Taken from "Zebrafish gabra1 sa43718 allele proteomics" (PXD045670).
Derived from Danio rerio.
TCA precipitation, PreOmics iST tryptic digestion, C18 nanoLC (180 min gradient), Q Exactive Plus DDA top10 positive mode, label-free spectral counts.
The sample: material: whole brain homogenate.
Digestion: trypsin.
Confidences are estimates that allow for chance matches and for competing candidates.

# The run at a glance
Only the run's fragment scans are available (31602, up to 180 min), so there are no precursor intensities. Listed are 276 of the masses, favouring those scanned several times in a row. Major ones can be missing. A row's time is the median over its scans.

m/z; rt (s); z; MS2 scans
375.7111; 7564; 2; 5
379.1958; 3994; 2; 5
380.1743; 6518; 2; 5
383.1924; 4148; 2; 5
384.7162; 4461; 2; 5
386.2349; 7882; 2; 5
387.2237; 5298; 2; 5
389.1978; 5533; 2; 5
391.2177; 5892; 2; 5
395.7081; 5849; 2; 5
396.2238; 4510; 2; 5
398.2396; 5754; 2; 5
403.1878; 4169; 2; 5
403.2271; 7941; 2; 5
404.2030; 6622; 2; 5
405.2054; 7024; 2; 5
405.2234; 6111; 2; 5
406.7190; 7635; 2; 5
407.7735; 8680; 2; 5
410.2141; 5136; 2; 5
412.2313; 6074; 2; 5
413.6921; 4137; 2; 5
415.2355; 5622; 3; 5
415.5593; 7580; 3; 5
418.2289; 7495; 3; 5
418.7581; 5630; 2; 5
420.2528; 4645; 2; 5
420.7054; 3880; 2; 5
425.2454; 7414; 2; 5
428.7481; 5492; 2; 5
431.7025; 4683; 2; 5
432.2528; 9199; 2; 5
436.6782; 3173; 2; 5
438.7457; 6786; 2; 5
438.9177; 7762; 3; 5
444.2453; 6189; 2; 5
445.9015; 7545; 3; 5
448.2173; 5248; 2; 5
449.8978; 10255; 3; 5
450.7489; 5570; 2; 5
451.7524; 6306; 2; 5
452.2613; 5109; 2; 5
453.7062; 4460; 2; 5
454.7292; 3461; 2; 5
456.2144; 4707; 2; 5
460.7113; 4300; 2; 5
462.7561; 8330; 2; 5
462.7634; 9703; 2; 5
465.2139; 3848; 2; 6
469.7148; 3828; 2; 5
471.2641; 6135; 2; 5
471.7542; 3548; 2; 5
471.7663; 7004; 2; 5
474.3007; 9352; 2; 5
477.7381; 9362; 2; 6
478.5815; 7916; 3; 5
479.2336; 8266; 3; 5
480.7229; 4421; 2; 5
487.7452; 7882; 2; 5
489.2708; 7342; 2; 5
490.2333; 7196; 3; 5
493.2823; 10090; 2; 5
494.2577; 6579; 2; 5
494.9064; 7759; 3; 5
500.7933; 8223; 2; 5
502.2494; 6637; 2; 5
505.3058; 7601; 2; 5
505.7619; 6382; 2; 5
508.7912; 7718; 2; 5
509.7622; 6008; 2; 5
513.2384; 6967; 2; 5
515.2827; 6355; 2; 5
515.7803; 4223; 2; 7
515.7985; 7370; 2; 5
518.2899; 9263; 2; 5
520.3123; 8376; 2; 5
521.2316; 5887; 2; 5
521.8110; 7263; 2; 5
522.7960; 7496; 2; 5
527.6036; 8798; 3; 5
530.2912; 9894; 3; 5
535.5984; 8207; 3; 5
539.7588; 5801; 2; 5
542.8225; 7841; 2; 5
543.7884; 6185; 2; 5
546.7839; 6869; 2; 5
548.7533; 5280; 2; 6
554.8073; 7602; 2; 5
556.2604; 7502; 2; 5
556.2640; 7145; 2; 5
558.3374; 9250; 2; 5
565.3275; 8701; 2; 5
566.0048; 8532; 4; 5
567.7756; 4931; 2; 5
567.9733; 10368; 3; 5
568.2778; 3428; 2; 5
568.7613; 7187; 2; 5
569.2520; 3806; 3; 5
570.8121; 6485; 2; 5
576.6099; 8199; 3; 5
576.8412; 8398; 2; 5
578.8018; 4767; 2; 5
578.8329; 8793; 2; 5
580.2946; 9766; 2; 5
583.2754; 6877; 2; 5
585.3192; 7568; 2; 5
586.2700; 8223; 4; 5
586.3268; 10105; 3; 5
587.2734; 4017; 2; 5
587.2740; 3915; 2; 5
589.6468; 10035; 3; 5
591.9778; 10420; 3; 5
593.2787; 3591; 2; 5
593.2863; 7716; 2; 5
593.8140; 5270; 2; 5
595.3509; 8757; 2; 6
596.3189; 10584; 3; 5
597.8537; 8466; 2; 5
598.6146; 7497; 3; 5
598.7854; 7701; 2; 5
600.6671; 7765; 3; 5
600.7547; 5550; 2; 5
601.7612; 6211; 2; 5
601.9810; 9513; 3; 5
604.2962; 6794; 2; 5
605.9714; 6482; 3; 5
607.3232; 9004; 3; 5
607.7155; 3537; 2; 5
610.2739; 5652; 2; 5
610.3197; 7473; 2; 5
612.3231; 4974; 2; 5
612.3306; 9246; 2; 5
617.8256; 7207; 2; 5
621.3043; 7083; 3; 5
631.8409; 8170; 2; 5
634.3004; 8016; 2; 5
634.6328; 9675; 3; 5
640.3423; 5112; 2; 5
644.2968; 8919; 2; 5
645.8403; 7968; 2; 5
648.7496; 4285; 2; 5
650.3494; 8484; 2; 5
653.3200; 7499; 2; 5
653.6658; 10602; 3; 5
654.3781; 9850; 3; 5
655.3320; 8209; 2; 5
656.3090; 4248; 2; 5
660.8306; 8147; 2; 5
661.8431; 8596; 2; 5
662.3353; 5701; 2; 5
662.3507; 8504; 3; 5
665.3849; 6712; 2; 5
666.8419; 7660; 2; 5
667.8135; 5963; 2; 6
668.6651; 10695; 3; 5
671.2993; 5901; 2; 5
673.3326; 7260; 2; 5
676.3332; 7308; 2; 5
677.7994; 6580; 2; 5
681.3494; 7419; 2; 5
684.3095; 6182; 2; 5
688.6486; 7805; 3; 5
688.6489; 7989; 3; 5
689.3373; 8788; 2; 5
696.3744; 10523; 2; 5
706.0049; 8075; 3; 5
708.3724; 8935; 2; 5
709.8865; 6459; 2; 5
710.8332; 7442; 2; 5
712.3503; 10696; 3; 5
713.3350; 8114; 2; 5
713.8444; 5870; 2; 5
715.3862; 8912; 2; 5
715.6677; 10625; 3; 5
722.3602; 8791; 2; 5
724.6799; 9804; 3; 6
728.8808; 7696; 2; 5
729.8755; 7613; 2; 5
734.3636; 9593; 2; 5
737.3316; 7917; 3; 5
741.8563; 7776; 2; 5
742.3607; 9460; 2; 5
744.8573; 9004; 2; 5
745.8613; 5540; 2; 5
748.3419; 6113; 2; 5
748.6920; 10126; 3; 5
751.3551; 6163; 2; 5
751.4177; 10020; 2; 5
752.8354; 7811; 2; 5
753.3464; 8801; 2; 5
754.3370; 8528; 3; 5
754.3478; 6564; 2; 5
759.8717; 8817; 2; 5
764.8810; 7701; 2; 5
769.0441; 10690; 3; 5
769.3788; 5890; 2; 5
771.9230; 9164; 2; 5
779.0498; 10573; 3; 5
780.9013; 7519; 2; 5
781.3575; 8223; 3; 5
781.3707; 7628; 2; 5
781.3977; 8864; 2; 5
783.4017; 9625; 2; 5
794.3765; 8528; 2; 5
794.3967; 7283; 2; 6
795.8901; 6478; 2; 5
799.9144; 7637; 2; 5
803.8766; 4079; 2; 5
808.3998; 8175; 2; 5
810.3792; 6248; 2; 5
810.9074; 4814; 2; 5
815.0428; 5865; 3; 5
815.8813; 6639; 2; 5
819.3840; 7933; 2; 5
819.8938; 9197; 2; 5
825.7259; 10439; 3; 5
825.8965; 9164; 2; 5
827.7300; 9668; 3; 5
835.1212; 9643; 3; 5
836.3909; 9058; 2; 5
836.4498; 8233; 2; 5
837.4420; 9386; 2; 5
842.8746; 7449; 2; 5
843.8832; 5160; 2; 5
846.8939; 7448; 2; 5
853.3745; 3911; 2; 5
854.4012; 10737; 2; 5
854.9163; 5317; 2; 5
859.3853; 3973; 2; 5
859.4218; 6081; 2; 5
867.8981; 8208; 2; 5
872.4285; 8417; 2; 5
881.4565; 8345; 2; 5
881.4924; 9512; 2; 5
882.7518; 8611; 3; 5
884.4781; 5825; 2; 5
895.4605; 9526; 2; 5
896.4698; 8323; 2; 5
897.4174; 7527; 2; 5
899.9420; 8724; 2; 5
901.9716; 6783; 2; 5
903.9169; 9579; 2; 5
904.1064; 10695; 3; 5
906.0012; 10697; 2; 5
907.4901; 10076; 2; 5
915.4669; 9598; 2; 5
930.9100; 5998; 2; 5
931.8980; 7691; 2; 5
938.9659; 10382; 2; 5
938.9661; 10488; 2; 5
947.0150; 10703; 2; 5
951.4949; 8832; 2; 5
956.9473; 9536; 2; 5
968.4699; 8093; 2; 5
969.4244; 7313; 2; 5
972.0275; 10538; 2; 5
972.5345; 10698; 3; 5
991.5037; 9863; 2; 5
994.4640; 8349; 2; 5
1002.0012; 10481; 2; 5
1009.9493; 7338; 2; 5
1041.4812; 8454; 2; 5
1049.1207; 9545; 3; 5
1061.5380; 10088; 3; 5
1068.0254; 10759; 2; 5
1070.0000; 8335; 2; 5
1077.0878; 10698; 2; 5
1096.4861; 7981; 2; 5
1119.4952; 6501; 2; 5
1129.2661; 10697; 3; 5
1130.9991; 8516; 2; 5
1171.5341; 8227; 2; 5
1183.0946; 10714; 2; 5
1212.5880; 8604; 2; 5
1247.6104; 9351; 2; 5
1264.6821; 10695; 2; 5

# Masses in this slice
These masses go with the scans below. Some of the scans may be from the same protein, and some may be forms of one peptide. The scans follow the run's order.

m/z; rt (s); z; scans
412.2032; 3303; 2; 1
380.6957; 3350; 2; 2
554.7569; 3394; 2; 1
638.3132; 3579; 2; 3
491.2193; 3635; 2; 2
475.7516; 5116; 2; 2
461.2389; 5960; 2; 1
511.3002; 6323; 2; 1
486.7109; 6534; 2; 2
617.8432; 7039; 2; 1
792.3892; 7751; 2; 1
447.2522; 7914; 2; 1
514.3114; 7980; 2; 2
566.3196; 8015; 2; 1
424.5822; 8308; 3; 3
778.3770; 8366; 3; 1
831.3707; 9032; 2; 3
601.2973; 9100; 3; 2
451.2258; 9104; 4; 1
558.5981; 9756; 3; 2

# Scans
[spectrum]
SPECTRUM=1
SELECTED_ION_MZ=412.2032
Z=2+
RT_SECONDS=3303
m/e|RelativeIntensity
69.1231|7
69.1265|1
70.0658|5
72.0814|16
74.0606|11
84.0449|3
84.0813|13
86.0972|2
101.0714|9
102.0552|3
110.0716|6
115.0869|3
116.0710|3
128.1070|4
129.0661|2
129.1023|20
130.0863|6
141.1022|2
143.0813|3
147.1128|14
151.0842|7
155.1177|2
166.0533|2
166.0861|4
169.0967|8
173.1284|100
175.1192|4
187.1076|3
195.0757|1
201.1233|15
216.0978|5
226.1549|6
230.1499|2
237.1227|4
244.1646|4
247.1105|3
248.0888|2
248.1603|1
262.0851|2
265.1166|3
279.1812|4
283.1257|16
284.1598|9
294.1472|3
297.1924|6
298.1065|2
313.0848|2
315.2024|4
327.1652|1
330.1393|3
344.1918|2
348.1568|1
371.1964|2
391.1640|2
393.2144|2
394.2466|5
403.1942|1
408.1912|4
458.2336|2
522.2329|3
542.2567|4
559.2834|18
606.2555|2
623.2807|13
Fragment assignments: 72.0814 -> imm V, 74.0606 -> a1, 84.0813 -> imm K-NH3, 129.1023 -> y1-H2O, 130.0863 -> y1-NH3, 147.1128 -> y1, 173.1284 -> a2, 201.1233 -> b2, 216.0978 -> internal TN, 230.1499 -> y2-CH4SO, 262.0851 -> internal NM(+15.99), 284.1598 -> b3-H2O, 294.1472 -> y2, 330.1393 -> internal TNN, 344.1918 -> y3-CH4SO, 391.1640 -> y3-NH3, 403.1942 -> precursor-H2O^2+, 408.1912 -> y3, 458.2336 -> y4-CH4SO, 522.2329 -> y4, 559.2834 -> y5-CH4SO, 606.2555 -> y5-NH3, 623.2807 -> y5
Candidate sequences:
1. TVTNNM(+15.99)K 99%

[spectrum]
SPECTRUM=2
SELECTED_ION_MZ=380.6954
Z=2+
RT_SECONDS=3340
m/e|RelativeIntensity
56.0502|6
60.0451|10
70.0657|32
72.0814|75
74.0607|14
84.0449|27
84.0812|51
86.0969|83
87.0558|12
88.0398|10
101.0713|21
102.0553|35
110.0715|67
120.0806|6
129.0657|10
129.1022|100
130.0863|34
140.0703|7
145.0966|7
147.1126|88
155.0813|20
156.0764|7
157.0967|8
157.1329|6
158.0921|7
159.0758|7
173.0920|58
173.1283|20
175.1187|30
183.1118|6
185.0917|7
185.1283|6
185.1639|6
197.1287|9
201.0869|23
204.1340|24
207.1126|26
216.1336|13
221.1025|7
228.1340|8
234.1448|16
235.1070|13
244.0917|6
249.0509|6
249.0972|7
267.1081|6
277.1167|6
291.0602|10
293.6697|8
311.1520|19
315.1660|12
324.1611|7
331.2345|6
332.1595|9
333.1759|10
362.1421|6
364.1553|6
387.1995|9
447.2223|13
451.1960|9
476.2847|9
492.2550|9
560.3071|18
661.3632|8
Fragment assignments: 84.0449 -> imm E-H2O, 84.0812 -> imm K-NH3, 86.0969 -> imm L/I, 87.0558 -> imm N, 102.0553 -> imm E, 129.1022 -> y1-H2O, 130.0863 -> y1-NH3, 147.1126 -> y1, 173.0920 -> a2, 201.0869 -> b2, 204.1340 -> y2, 315.1660 -> y3-H2O, 333.1759 -> y3, 447.2223 -> y4, 560.3071 -> y5
Candidate sequences:
1. AELNEGK 98%

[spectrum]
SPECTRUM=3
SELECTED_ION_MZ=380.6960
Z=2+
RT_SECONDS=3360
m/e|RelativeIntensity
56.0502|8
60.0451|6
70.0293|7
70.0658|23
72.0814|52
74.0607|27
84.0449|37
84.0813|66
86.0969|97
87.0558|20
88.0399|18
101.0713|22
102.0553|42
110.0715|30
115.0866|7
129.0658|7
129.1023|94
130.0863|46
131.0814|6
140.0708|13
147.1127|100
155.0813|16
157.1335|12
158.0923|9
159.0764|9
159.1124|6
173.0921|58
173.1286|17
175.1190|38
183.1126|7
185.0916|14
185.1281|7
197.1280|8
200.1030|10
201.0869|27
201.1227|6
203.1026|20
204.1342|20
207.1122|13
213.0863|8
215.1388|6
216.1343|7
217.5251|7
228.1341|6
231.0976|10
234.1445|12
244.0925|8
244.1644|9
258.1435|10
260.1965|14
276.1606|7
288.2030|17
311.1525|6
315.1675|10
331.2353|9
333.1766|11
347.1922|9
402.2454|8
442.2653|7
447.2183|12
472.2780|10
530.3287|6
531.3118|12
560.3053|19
The same precursor as scan 2 and at about the same time. Shared peaks include scan 2's b2, y1, y2, y3, y4 and y5.
Fragment assignments: 84.0449 -> imm E-H2O, 84.0813 -> imm K-NH3, 86.0969 -> imm L/I, 87.0558 -> imm N, 102.0553 -> imm E, 129.1023 -> y1-H2O, 130.0863 -> y1-NH3, 147.1127 -> y1, 173.0921 -> a2, 201.0869 -> b2, 204.1342 -> y2, 315.1675 -> y3-H2O, 333.1766 -> y3, 447.2183 -> y4, 560.3053 -> y5
Candidate sequences:
1. AELNEGK 95%

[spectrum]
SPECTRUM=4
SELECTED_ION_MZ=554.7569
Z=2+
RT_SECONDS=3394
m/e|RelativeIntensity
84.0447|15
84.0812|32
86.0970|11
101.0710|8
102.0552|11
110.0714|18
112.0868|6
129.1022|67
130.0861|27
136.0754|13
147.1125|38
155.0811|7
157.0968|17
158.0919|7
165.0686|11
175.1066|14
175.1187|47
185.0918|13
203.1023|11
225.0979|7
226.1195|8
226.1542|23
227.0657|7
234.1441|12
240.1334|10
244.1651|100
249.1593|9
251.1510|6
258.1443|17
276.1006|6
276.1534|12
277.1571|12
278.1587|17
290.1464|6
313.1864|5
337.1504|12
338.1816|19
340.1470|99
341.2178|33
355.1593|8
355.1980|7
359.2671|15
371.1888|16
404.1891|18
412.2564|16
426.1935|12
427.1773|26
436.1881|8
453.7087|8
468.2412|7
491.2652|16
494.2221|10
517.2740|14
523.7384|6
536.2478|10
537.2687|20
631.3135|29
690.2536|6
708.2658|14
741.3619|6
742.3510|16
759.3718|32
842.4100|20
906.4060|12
Fragment assignments: 84.0447 -> imm Q-NH3, 86.0970 -> imm L/I, 101.0710 -> imm Q, 112.0868 -> imm R-NH3, 158.0919 -> y1-NH3, 175.1066 -> a2, 175.1187 -> y1, 185.0918 -> b2-H2O, 203.1023 -> b2, 290.1464 -> y2, 371.1888 -> y6-H2O^2+, 404.1891 -> y3, 453.7087 -> y7^2+, 517.2740 -> y4, 631.3135 -> y5, 741.3619 -> y6-H2O, 742.3510 -> y6-NH3, 759.3718 -> y6, 842.4100 -> y7-CH4SO, 906.4060 -> y7
Candidate sequences:
1. TTM(+15.99)QNLNDR 99%

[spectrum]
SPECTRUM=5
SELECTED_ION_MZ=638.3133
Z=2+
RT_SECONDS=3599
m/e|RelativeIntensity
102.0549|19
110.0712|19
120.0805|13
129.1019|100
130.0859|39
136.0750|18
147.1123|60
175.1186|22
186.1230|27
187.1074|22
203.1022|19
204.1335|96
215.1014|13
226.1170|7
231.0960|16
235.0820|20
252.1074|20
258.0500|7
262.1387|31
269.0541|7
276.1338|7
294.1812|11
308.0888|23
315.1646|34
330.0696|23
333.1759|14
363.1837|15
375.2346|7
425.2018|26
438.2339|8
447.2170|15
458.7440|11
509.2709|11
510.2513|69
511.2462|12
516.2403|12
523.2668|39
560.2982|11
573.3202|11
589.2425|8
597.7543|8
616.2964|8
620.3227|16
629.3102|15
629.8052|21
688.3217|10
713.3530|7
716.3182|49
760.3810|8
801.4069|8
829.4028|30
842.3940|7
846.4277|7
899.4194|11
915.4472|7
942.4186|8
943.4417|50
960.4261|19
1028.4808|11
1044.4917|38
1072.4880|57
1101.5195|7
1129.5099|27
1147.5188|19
Against scan 3, this peptide measures about 515.23 Da heavier. The peaks in common include scan 3's y1, y2, y3, y4 and y5. Shifted by that mass: scan 3's b2 to 716.3182 (b6 here).
Fragment assignments: 102.0549 -> imm E, 129.1019 -> y1-H2O, 130.0859 -> y1-NH3, 147.1123 -> y1, 186.1230 -> y2-H2O, 187.1074 -> y2-NH3, 203.1022 -> a2, 204.1335 -> y2, 231.0960 -> b2, 315.1646 -> y3-H2O, 333.1759 -> y3, 447.2170 -> y4, 458.7440 -> y8^2+, 516.2403 -> b4, 523.2668 -> y9^2+, 560.2982 -> y5, 629.3102 -> precursor-H2O^2+, 688.3217 -> a6, 716.3182 -> b6, 760.3810 -> y7, 801.4069 -> a7, 829.4028 -> b7, 915.4472 -> a8, 943.4417 -> b8, 1044.4917 -> a9, 1072.4880 -> b9, 1101.5195 -> a10, 1129.5099 -> b10
Candidate sequences:
1. TEERAELNEGK 99%

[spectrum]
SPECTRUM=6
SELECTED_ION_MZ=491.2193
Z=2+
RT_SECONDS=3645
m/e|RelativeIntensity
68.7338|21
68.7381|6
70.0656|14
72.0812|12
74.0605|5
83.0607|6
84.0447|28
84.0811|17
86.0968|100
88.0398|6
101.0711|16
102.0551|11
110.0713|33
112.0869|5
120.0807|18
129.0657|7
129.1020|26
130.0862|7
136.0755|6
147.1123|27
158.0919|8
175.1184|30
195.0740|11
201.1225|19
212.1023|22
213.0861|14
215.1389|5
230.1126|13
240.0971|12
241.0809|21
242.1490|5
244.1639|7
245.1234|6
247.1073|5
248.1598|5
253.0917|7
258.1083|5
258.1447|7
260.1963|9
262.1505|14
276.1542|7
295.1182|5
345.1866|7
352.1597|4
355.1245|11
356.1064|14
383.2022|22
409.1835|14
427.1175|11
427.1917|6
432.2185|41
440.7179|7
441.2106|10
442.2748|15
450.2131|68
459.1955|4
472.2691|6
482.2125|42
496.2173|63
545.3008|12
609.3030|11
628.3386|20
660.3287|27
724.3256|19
Fragment assignments: 84.0447 -> imm E-H2O, 86.0968 -> imm L/I, 88.0398 -> imm D, 101.0711 -> a1, 102.0551 -> imm E, 112.0869 -> imm R-NH3, 158.0919 -> y1-NH3, 175.1184 -> y1, 230.1126 -> a2, 240.0971 -> b2-H2O, 241.0809 -> b2-NH3, 245.1234 -> y2-NH3, 258.1083 -> b2, 262.1505 -> y2, 345.1866 -> y3-CH4SO, 355.1245 -> b3-H2O, 356.1064 -> b3-NH3, 409.1835 -> y3, 427.1917 -> y7^2+, 432.2185 -> y4-CH4SO, 482.2125 -> precursor-H2O^2+, 496.2173 -> y4, 545.3008 -> y5-CH4SO, 609.3030 -> y5, 660.3287 -> y6-CH4SO, 724.3256 -> y6
Candidate sequences:
1. QEDLSM(+15.99)SR 99%

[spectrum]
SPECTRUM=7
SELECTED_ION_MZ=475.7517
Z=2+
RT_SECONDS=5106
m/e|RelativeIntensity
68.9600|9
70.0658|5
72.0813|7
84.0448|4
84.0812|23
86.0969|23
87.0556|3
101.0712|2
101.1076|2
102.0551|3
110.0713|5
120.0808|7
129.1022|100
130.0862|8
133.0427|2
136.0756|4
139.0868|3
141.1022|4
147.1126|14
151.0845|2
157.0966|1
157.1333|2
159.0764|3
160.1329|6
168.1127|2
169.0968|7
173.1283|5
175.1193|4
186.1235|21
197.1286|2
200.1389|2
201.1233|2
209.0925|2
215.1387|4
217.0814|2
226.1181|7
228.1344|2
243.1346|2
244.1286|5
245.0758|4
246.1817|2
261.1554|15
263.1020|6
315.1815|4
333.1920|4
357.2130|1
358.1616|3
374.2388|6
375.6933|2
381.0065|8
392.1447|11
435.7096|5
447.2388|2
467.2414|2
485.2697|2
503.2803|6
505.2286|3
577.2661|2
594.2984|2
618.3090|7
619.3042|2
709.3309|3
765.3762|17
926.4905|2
Fragment assignments: 84.0448 -> imm E-H2O, 84.0812 -> imm K-NH3, 86.0969 -> imm L/I, 87.0556 -> imm N, 101.1076 -> imm K, 102.0551 -> imm E, 120.0808 -> imm F, 129.1022 -> y1-H2O, 130.0862 -> y1-NH3, 147.1126 -> y1, 168.1127 -> b2-H2O, 169.0968 -> b2-NH3, 186.1235 -> b2, 244.1286 -> y2-NH3, 261.1554 -> y2, 315.1815 -> b3-H2O, 333.1920 -> b3, 357.2130 -> y3-NH3, 358.1616 -> internal DEL, 374.2388 -> y3, 392.1447 -> internal FDE, 447.2388 -> y7^2+, 467.2414 -> precursor-NH3^2+, 485.2697 -> y4-H2O, 503.2803 -> y4, 505.2286 -> internal FDEL, 577.2661 -> b5, 618.3090 -> y5, 765.3762 -> y6
Candidate sequences:
1. GKFDELNK 99%

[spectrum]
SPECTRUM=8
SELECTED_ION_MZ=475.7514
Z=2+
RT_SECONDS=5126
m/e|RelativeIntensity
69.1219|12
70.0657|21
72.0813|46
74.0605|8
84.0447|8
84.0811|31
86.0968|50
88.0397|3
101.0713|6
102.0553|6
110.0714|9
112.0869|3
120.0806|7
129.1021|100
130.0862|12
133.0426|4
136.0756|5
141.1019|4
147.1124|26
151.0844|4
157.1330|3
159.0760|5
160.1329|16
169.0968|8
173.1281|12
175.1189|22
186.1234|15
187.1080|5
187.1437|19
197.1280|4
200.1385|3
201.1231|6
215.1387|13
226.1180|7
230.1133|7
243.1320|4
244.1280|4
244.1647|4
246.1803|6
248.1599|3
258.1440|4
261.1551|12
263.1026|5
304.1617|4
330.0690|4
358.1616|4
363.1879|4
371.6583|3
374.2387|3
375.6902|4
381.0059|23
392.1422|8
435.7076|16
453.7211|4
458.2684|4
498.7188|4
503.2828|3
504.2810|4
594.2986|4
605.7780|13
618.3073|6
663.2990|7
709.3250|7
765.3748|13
The same precursor as scan 7 and at about the same time. Shared peaks include that scan's b2, y1, y2, y3, y4, y5 and y6.
Fragment assignments: 84.0447 -> imm E-H2O, 84.0811 -> imm K-NH3, 86.0968 -> imm L/I, 88.0397 -> imm D, 102.0553 -> imm E, 120.0806 -> imm F, 129.1021 -> y1-H2O, 130.0862 -> y1-NH3, 147.1124 -> y1, 169.0968 -> b2-NH3, 186.1234 -> b2, 244.1280 -> y2-NH3, 261.1551 -> y2, 358.1616 -> internal DEL, 374.2387 -> y3, 392.1422 -> internal FDE, 503.2828 -> y4, 618.3073 -> y5, 765.3748 -> y6
Candidate sequences:
1. GKFDELNK 99%

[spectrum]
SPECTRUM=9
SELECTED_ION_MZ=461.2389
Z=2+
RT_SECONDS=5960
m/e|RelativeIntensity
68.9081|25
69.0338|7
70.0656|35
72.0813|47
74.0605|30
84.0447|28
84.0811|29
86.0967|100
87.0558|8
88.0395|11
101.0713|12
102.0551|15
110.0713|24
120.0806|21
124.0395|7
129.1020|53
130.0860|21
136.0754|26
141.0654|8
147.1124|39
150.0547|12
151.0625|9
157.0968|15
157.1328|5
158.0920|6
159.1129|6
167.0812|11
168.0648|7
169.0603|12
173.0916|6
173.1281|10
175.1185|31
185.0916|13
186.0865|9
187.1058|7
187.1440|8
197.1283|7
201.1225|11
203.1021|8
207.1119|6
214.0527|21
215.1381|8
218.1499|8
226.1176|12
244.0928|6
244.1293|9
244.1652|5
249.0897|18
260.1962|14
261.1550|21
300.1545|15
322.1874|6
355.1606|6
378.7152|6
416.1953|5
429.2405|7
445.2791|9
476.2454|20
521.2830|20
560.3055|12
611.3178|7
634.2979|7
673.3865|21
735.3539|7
Fragment assignments: 74.0605 -> a1, 84.0811 -> imm K-NH3, 86.0967 -> imm L/I, 87.0558 -> imm N, 88.0395 -> imm D, 129.1020 -> y1-H2O, 130.0860 -> y1-NH3, 147.1124 -> y1, 185.0916 -> b2-CH4SO, 244.1293 -> y2-NH3, 249.0897 -> b2, 261.1550 -> y2, 300.1545 -> internal LDA, 429.2405 -> precursor-CH4SO^2+, 445.2791 -> y4, 560.3055 -> y5, 673.3865 -> y6
Candidate sequences:
1. TM(+15.99)LDALNK 99%

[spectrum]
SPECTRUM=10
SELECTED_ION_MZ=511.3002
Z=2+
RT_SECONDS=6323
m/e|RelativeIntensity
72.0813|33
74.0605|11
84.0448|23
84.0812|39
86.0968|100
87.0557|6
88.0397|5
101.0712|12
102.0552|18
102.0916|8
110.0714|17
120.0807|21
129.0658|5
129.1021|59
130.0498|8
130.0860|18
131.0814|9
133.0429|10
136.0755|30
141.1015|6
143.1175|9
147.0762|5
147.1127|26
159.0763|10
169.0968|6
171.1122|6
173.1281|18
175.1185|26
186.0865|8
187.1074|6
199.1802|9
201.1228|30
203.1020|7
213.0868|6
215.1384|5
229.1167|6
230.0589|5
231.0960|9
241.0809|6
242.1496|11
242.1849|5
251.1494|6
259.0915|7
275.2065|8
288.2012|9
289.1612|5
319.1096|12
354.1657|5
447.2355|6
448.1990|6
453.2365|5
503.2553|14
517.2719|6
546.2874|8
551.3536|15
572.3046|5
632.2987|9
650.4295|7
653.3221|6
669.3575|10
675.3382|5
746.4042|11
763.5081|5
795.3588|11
Fragment assignments: 72.0813 -> imm V, 84.0448 -> imm E-H2O, 84.0812 -> imm K-NH3, 86.0968 -> imm L/I, 102.0552 -> a1, 129.1021 -> y1-H2O, 130.0860 -> y1-NH3, 136.0755 -> imm Y, 147.1127 -> y1, 231.0960 -> a2, 241.0809 -> b2-H2O, 259.0915 -> b2, 275.2065 -> y2, 354.1657 -> b3-H2O, 453.2365 -> b4-H2O, 551.3536 -> y4, 650.4295 -> y5, 763.5081 -> y6
Candidate sequences:
1. EELVYLKK 99%

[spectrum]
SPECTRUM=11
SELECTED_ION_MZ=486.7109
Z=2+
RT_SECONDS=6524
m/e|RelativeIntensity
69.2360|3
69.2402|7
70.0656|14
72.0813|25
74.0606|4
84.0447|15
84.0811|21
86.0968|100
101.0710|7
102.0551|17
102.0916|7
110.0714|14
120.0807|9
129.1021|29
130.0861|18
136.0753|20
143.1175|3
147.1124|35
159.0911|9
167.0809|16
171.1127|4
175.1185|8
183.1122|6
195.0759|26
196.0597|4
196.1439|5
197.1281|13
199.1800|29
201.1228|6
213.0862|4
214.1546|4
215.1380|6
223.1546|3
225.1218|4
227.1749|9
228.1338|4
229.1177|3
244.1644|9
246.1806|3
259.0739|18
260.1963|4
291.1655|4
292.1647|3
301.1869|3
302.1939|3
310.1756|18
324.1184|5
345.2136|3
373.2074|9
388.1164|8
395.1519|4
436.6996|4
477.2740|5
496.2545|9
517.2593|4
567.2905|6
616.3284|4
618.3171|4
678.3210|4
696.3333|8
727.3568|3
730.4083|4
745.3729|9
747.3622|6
Fragment assignments: 84.0447 -> imm E-H2O, 84.0811 -> imm K-NH3, 102.0551 -> a1, 129.1021 -> y1-H2O, 130.0861 -> y1-NH3, 136.0753 -> imm Y, 147.1124 -> y1, 159.0911 -> imm W, 213.0862 -> b2-CH4SO, 259.0739 -> b2-H2O, 292.1647 -> y2-H2O, 310.1756 -> y2, 388.1164 -> b3-H2O, 496.2545 -> y3, 567.2905 -> y4, 678.3210 -> y5-H2O, 696.3333 -> y5
Candidate sequences:
1. EM(+15.99)EAWYK 99%

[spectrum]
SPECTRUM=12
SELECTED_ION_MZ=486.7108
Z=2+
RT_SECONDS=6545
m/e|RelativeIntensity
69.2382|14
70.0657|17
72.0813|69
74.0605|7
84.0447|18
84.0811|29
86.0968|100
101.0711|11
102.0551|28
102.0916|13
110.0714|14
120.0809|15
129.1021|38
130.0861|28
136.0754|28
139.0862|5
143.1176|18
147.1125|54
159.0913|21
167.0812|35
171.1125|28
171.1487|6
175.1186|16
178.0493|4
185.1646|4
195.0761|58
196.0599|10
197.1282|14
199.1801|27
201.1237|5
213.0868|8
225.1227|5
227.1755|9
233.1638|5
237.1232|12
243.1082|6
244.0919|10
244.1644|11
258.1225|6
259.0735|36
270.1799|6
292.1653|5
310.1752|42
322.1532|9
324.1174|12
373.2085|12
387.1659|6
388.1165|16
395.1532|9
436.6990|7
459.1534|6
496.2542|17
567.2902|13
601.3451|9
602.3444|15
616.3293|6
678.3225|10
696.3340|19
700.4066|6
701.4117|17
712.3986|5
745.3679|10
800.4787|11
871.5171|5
The same precursor as scan 11 and at about the same time. The peaks in common include scan 11's y1, y2, y3, y4 and y5.
Fragment assignments: 84.0447 -> imm E-H2O, 84.0811 -> imm K-NH3, 102.0551 -> a1, 129.1021 -> y1-H2O, 130.0861 -> y1-NH3, 136.0754 -> imm Y, 147.1125 -> y1, 159.0913 -> imm W, 213.0868 -> b2-CH4SO, 259.0735 -> b2-H2O, 292.1653 -> y2-H2O, 310.1752 -> y2, 387.1659 -> internal EAW, 388.1165 -> b3-H2O, 459.1534 -> b4-H2O, 496.2542 -> y3, 567.2902 -> y4, 678.3225 -> y5-H2O, 696.3340 -> y5
Candidate sequences:
1. EM(+15.99)EAWYK 99%

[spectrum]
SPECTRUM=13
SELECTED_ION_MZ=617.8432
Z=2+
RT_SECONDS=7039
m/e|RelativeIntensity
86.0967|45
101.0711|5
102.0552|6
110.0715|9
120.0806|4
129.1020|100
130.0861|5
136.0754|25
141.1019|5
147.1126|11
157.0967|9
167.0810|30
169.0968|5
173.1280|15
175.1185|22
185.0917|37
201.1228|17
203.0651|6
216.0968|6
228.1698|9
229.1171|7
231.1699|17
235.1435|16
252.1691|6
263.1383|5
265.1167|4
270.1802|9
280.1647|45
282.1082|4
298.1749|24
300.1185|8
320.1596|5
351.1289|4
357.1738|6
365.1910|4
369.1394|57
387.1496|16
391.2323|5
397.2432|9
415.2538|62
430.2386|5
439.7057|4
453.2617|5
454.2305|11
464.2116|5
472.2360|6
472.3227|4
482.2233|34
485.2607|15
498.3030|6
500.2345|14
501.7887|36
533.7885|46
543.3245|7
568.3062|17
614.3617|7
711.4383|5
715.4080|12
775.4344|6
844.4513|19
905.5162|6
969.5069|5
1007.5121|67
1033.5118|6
Fragment assignments: 86.0967 -> imm L/I, 102.0552 -> imm E, 136.0754 -> imm Y, 175.1185 -> y1, 228.1698 -> b2, 357.1738 -> internal NEL, 391.2323 -> b3, 472.3227 -> y4, 568.3062 -> y9^2+, 715.4080 -> y6, 844.4513 -> y7, 1007.5121 -> y8
Candidate sequences:
1. VKYENELALR 99%

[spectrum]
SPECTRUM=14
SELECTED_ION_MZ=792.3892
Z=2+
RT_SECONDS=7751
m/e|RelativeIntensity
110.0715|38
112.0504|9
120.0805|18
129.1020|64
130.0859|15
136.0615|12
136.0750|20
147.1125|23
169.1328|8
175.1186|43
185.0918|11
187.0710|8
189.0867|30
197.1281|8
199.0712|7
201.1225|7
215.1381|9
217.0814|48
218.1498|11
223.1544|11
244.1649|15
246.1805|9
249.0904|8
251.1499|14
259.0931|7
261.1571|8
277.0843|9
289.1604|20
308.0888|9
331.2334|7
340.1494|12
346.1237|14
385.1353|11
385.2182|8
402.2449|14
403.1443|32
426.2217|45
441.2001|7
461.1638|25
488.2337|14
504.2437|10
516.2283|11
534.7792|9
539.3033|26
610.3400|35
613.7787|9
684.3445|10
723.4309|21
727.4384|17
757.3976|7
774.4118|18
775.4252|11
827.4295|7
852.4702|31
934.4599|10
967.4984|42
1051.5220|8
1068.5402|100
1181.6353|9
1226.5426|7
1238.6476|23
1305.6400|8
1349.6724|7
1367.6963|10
Fragment assignments: 110.0715 -> imm H, 175.1186 -> y1, 187.0710 -> internal EG, 189.0867 -> a2, 197.1281 -> internal IT-H2O, 199.0712 -> b2-H2O, 215.1381 -> internal IT, 217.0814 -> b2, 223.1544 -> internal IH-CO, 251.1499 -> internal IH, 259.0931 -> internal EE, 289.1604 -> y2, 346.1237 -> b3, 385.1353 -> b4-H2O, 403.1443 -> b4, 426.2217 -> y3, 488.2337 -> a5, 516.2283 -> b5, 534.7792 -> y9^2+, 539.3033 -> y4, 610.3400 -> y5, 684.3445 -> y12^2+, 723.4309 -> y6, 852.4702 -> y7, 967.4984 -> y8, 1051.5220 -> y9-NH3, 1068.5402 -> y9, 1181.6353 -> y10, 1238.6476 -> y11, 1349.6724 -> y12-H2O, 1367.6963 -> y12
Candidate sequences:
1. SEEGITDELAIHNR 99%

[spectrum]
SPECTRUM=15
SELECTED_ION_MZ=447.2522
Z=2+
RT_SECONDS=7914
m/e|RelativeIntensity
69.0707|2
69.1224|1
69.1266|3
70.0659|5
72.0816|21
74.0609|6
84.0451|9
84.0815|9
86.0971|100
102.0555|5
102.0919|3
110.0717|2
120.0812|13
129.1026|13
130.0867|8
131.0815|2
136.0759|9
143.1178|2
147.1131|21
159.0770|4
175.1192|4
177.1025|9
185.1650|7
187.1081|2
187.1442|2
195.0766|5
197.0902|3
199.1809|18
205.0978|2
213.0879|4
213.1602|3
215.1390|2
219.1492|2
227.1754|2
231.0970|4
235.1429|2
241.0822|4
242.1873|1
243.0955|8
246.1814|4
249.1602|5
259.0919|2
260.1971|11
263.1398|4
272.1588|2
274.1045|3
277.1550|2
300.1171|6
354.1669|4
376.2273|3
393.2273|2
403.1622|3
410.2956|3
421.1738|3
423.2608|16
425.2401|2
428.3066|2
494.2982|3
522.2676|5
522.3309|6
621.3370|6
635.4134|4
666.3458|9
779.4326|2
Against scan 10, the neutral mass is about 128.10 Da lighter. Recurring here: that scan's b2 and y1. Moved by the same mass: that scan's y4 to 423.2608 (y3 here), y5 to 522.3309 (y4 here), y6 to 635.4134 (y5 here).
Fragment assignments: 72.0816 -> imm V, 84.0451 -> imm E-H2O, 84.0815 -> imm K-NH3, 86.0971 -> imm L/I, 102.0555 -> a1, 129.1026 -> y1-H2O, 130.0867 -> y1-NH3, 136.0759 -> imm Y, 147.1131 -> y1, 185.1650 -> internal LV-CO, 213.1602 -> internal LV, 231.0970 -> a2, 235.1429 -> internal VY-CO, 241.0822 -> b2-H2O, 242.1873 -> y2-H2O, 249.1602 -> internal YL-CO, 259.0919 -> b2, 260.1971 -> y2, 263.1398 -> internal VY, 277.1550 -> internal YL, 354.1669 -> b3-H2O, 423.2608 -> y3, 522.3309 -> y4, 635.4134 -> y5
Candidate sequences:
1. EELVYLK 99%

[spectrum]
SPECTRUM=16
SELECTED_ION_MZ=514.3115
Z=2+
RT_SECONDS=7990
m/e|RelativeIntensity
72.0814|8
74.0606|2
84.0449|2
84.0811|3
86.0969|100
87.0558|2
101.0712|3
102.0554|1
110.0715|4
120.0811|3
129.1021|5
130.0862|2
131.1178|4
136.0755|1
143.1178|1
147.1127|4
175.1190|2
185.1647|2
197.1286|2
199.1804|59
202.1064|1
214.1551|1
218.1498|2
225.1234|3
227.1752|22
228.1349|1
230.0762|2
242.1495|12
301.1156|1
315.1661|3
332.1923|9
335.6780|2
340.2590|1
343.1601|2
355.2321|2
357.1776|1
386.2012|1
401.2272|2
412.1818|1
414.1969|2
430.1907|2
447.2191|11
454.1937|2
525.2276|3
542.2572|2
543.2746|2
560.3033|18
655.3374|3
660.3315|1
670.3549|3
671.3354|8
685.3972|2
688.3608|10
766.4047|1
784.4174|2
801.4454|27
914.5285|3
Fragment assignments: 84.0449 -> imm Q-NH3, 84.0811 -> imm K-NH3, 86.0969 -> imm L/I, 87.0558 -> imm N, 101.0712 -> imm Q, 129.1021 -> y1-H2O, 130.0862 -> y1-NH3, 147.1127 -> y1, 199.1804 -> a2, 214.1551 -> internal LQ-CO, 218.1498 -> y2, 227.1752 -> b2, 230.0762 -> internal DN, 242.1495 -> internal LQ, 301.1156 -> internal DNA, 315.1661 -> y3-NH3, 332.1923 -> y3, 335.6780 -> y6-H2O^2+, 340.2590 -> b3, 343.1601 -> internal IDN, 355.2321 -> internal ILQ, 357.1776 -> internal QID, 401.2272 -> y7^2+, 414.1969 -> internal IDNA, 430.1907 -> y4-NH3, 447.2191 -> y4, 543.2746 -> y5-NH3, 560.3033 -> y5, 670.3549 -> y6-H2O, 671.3354 -> y6-NH3, 688.3608 -> y6, 784.4174 -> y7-NH3, 801.4454 -> y7, 914.5285 -> y8
Candidate sequences:
1. IILQIDNAK 99%

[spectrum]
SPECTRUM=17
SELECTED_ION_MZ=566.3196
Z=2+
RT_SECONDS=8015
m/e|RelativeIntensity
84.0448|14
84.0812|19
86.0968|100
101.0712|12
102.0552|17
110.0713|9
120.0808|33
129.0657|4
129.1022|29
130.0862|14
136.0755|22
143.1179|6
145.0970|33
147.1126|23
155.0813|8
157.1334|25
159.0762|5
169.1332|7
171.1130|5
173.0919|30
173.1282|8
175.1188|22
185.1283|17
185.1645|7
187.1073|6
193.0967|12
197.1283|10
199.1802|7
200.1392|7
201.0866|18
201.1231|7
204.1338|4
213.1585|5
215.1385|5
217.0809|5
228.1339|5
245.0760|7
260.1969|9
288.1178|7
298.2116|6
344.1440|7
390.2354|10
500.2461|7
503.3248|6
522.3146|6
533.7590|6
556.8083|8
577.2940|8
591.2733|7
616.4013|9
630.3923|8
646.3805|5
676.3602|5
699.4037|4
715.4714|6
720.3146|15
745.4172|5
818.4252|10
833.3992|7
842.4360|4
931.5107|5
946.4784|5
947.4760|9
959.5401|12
Fragment assignments: 84.0448 -> imm E-H2O, 84.0812 -> imm K-NH3, 86.0968 -> imm L/I, 102.0552 -> imm E, 129.1022 -> y1-H2O, 130.0862 -> y1-NH3, 145.0970 -> a2, 147.1126 -> y1, 155.0813 -> b2-H2O, 173.0919 -> b2, 288.1178 -> b3, 344.1440 -> internal DEV, 390.2354 -> y4, 616.4013 -> y6, 715.4714 -> y7, 959.5401 -> y9
Candidate sequences:
1. TADEVLISGVK 99%

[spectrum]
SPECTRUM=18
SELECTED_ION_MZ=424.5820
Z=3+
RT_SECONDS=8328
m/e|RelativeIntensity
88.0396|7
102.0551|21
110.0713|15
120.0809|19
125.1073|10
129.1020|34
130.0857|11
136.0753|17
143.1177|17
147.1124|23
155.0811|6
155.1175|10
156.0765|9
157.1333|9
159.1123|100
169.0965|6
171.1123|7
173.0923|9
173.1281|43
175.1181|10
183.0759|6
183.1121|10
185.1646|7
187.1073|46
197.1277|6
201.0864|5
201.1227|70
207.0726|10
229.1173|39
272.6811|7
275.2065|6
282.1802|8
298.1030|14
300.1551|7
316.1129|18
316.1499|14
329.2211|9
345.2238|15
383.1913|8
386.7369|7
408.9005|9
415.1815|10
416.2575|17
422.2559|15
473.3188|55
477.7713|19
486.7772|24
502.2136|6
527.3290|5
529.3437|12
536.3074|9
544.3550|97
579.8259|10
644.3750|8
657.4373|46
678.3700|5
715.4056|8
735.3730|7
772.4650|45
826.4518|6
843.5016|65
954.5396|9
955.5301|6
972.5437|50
Fragment assignments: 88.0396 -> imm D, 102.0551 -> imm E, 129.1020 -> y1-H2O, 130.0857 -> y1-NH3, 143.1177 -> internal GL-CO, 147.1124 -> y1, 159.1123 -> internal SV-CO, 169.0965 -> internal SV-H2O, 171.1123 -> internal GL, 173.0923 -> internal EA-CO, 173.1281 -> a2, 183.0759 -> internal EA-H2O, 183.1121 -> b2-H2O, 187.1073 -> internal SV, 201.0864 -> internal EA, 201.1227 -> b2, 229.1173 -> internal VE, 272.6811 -> y5^2+, 282.1802 -> b3-H2O, 298.1030 -> internal EAD-H2O, 300.1551 -> internal VEA, 316.1129 -> internal EAD, 316.1499 -> internal SVE, 329.2211 -> y6^2+, 386.7369 -> y7^2+, 415.1815 -> internal VEAD, 422.2559 -> y8^2+, 473.3188 -> y4, 477.7713 -> y9-H2O^2+, 486.7772 -> y9^2+, 527.3290 -> y5-NH3, 536.3074 -> y10^2+, 544.3550 -> y5, 579.8259 -> y11^2+, 657.4373 -> y6, 772.4650 -> y7, 843.5016 -> y8, 954.5396 -> y9-H2O, 972.5437 -> y9
Candidate sequences:
1. LSVEADIAGLRK 99%

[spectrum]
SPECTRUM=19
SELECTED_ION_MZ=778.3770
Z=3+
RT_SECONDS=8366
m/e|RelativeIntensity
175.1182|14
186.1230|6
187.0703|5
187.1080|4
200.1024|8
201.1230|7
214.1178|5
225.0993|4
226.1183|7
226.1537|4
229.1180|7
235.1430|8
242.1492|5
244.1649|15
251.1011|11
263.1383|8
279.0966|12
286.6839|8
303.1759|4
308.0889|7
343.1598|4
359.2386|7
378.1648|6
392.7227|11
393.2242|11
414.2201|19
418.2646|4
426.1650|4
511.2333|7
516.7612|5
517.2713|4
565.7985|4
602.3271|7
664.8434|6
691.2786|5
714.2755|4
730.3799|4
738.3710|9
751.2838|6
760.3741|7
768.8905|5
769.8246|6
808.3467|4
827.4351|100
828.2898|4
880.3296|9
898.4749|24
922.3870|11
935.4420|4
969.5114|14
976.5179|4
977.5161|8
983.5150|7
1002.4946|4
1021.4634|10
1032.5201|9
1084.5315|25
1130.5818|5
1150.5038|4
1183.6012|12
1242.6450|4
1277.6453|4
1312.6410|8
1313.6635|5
Fragment assignments: 175.1182 -> y1, 186.1230 -> internal VN-CO, 187.0703 -> internal DA, 187.1080 -> internal SV, 200.1024 -> b2, 201.1230 -> internal VE-CO, 214.1178 -> internal VN, 226.1183 -> internal PQ, 229.1180 -> internal VE, 343.1598 -> internal NVE, 359.2386 -> y3, 414.2201 -> y7^2+, 602.3271 -> y5, 730.3799 -> y6, 808.3467 -> b8, 827.4351 -> y7, 898.4749 -> y8, 922.3870 -> b9, 969.5114 -> y9, 1021.4634 -> b10, 1084.5315 -> y10, 1150.5038 -> b11, 1183.6012 -> y11, 1312.6410 -> y12
Candidate sequences:
1. AQM(+15.99)TSSSVNVEVDAAPQQDLAR 99%

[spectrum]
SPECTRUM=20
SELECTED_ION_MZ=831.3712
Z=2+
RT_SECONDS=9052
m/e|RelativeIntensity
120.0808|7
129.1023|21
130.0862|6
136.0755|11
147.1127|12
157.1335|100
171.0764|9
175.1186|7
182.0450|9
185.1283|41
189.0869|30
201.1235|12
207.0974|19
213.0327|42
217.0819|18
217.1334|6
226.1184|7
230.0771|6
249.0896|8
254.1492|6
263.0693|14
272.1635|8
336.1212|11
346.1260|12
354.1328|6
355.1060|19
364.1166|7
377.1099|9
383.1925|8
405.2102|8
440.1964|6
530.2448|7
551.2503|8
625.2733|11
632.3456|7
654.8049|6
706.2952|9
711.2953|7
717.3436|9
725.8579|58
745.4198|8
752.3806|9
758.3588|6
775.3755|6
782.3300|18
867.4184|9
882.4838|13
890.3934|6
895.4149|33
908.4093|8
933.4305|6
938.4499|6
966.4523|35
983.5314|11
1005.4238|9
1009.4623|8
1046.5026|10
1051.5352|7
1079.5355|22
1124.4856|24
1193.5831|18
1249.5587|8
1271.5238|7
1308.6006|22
Fragment assignments: 157.1335 -> a2, 185.1283 -> b2, 189.0869 -> y2-H2O, 201.1235 -> internal IS, 207.0974 -> y2, 217.0819 -> internal SE, 230.0771 -> internal ND, 249.0896 -> internal M(+15.99)T, 254.1492 -> b3-H2O, 263.0693 -> internal DM(+15.99), 272.1635 -> b3, 336.1212 -> y3-H2O, 346.1260 -> internal SEE, 354.1328 -> y3, 364.1166 -> internal DM(+15.99)T, 377.1099 -> internal NDM(+15.99), 383.1925 -> b4-H2O, 530.2448 -> b5, 654.8049 -> b12^2+, 758.3588 -> b7, 867.4184 -> a8, 895.4149 -> b8, 966.4523 -> b9, 1051.5352 -> a10, 1079.5355 -> b10, 1193.5831 -> b11, 1308.6006 -> b12
Candidate sequences:
1. AISEELDHALNDM(+15.99)TS 99%

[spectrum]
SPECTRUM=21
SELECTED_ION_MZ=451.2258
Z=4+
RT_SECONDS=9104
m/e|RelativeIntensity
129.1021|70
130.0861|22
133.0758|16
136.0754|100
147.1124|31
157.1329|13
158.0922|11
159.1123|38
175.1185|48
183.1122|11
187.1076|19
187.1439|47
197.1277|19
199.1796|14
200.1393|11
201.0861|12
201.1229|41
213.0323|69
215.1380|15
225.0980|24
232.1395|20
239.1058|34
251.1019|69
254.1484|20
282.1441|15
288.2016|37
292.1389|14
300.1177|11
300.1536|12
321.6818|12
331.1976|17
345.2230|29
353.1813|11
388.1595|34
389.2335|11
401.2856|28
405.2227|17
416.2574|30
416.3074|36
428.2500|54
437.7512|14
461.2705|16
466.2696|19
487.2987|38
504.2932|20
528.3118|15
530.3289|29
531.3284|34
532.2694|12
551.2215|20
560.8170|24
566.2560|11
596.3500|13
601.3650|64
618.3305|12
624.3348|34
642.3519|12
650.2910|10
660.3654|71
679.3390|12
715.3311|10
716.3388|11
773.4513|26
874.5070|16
Fragment assignments: 129.1021 -> y1-H2O, 130.0861 -> y1-NH3, 136.0754 -> imm Y, 147.1124 -> y1, 200.1393 -> y3-NH3^2+, 251.1019 -> a2, 321.6818 -> y5-H2O^2+, 388.1595 -> internal YSH, 437.7512 -> y7^2+, 531.3284 -> y4, 551.2215 -> internal YSHY, 642.3519 -> y5-H2O, 660.3654 -> y5, 773.4513 -> y6, 874.5070 -> y7
Candidate sequences:
1. DYSHYYVTIEDLRK 90%

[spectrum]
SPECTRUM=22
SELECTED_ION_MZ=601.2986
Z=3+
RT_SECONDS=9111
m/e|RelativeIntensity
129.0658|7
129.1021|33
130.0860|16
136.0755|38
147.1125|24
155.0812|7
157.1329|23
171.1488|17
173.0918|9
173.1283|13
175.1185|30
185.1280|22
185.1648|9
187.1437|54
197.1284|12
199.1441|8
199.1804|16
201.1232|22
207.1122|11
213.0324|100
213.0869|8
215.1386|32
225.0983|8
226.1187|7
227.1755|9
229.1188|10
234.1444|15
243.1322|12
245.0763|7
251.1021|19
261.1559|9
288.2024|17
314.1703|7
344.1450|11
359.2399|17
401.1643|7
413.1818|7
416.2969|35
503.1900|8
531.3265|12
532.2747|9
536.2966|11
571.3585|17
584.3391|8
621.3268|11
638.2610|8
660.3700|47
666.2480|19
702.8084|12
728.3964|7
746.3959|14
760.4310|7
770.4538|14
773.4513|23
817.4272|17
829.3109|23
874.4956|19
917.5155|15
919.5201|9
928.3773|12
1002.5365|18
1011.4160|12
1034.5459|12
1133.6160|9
The same neutral mass as scan 21, at another charge and at about the same time. Shared peaks include that scan's y1, y4, y5, y6 and y7.
Fragment assignments: 129.1021 -> y1-H2O, 130.0860 -> y1-NH3, 136.0755 -> imm Y, 147.1125 -> y1, 251.1021 -> a2, 416.2969 -> y3, 503.1900 -> b4, 531.3265 -> y4, 660.3700 -> y5, 666.2480 -> b5, 773.4513 -> y6, 829.3109 -> b6, 874.4956 -> y7, 928.3773 -> b7, 1011.4160 -> b8-H2O
Candidate sequences:
1. DYSHYYVTIEDLRK 99%

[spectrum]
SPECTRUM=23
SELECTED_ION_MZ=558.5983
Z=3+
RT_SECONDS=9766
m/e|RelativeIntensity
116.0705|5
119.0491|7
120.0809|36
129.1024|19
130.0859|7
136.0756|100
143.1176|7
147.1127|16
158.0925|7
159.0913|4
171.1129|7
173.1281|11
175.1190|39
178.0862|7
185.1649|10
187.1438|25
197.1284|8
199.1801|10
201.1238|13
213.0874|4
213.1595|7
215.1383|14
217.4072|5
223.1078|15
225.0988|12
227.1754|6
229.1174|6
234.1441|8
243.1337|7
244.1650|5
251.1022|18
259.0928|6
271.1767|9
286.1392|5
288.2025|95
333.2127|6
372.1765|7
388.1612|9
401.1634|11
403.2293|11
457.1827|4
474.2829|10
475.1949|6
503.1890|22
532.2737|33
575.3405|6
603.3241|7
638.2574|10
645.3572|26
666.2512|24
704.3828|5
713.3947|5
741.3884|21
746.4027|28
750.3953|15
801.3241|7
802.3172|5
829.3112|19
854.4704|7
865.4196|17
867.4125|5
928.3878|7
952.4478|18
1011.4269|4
Against scan 22, this peptide measures about 128.10 Da lighter. Shared peaks include that scan's b4, b5, b6 and b7. Moved by the same mass: that scan's y3 to 288.2025 (y2 here), y4 to 403.2293 (y3 here), y5 to 532.2737 (y4 here), y6 to 645.3572 (y5 here), y7 to 746.4027 (y6 here).
Fragment assignments: 136.0756 -> imm Y, 158.0925 -> y1-NH3, 173.1281 -> internal VT-CO, 175.1190 -> y1, 187.1438 -> internal TI-CO, 197.1284 -> internal TI-H2O, 201.1238 -> internal VT, 215.1383 -> internal TI, 225.0988 -> internal SH, 229.1174 -> internal DL, 243.1337 -> internal IE, 251.1022 -> a2, 271.1767 -> y2-NH3, 288.2025 -> y2, 388.1612 -> internal YSH, 403.2293 -> y3, 475.1949 -> a4, 503.1890 -> b4, 532.2737 -> y4, 638.2574 -> a5, 645.3572 -> y5, 666.2512 -> b5, 746.4027 -> y6, 801.3241 -> a6, 829.3112 -> b6, 928.3878 -> b7, 1011.4269 -> b8-H2O
Candidate sequences:
1. DYSHYYVTIEDLR 99%
Probably mixed in: LIRGDGEILEEIVSK, 3+, precursor 557.65. Ions: 147.1127 -> y1, 227.1754 -> b2, 234.1441 -> y2, 333.2127 -> y3, 575.3405 -> y5, 704.3828 -> y6, 741.3884 -> b7, 854.4704 -> b8

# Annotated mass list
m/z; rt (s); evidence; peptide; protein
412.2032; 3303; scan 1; TVTNNM(+15.99)K; tpma
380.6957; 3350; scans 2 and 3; AELNEGK; tpma
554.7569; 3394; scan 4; TTM(+15.99)QNLNDR; krt97 (or a close relative)
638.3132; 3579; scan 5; TEERAELNEGK; tpma
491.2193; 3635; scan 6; QEDLSM(+15.99)SR; krt97 (or a close relative)
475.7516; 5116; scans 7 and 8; GKFDELNK; krt97 (or a close relative)
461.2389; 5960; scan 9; TM(+15.99)LDALNK; si:ch73-167i17.6
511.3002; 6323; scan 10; EELVYLKK; krt97 (or a close relative)
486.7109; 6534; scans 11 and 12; EM(+15.99)EAWYK; krt97 (or a close relative)
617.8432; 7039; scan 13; VKYENELALR; krt97 (or a close relative)
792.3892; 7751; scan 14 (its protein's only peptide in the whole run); SEEGITDELAIHNR; cfdp1 (rests on one peptide)
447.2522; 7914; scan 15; EELVYLK; krt97 (or a close relative)
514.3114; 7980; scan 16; IILQIDNAK; krt97 (or a close relative)
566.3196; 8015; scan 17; TADEVLISGVK; snx5
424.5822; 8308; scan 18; LSVEADIAGLRK; krt97 (or a close relative)
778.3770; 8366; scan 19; AQM(+15.99)TSSSVNVEVDAAPQQDLAR; krt97 (or a close relative)
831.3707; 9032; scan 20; AISEELDHALNDM(+15.99)TS; tpma
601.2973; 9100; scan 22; DYSHYYVTIEDLRK; krt97 (or a close relative)
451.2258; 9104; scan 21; DYSHYYVTIEDLRK; krt97 (or a close relative)
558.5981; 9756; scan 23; DYSHYYVTIEDLR; krt97 (or a close relative)

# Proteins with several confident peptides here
- Scans 1, 2, 3, 5 and 20: 4 peptides of Tropomyosin alpha-1 chain (tpma, P13104). These scans cover residues 179-189, 199-205 and 269-283 of its 284 residues.
- Scans 4, 6, 7, 8, 10, 11, 12, 13, 15, 16, 18, 19, 21, 22 and 23: 12 peptides of Keratin 97 (krt97, Q6DHU3). These scans cover residues 81-89, 124-137, 149-157, 165-186, 207-214, 225-246, 265-279 and 285-292 of its 438 residues.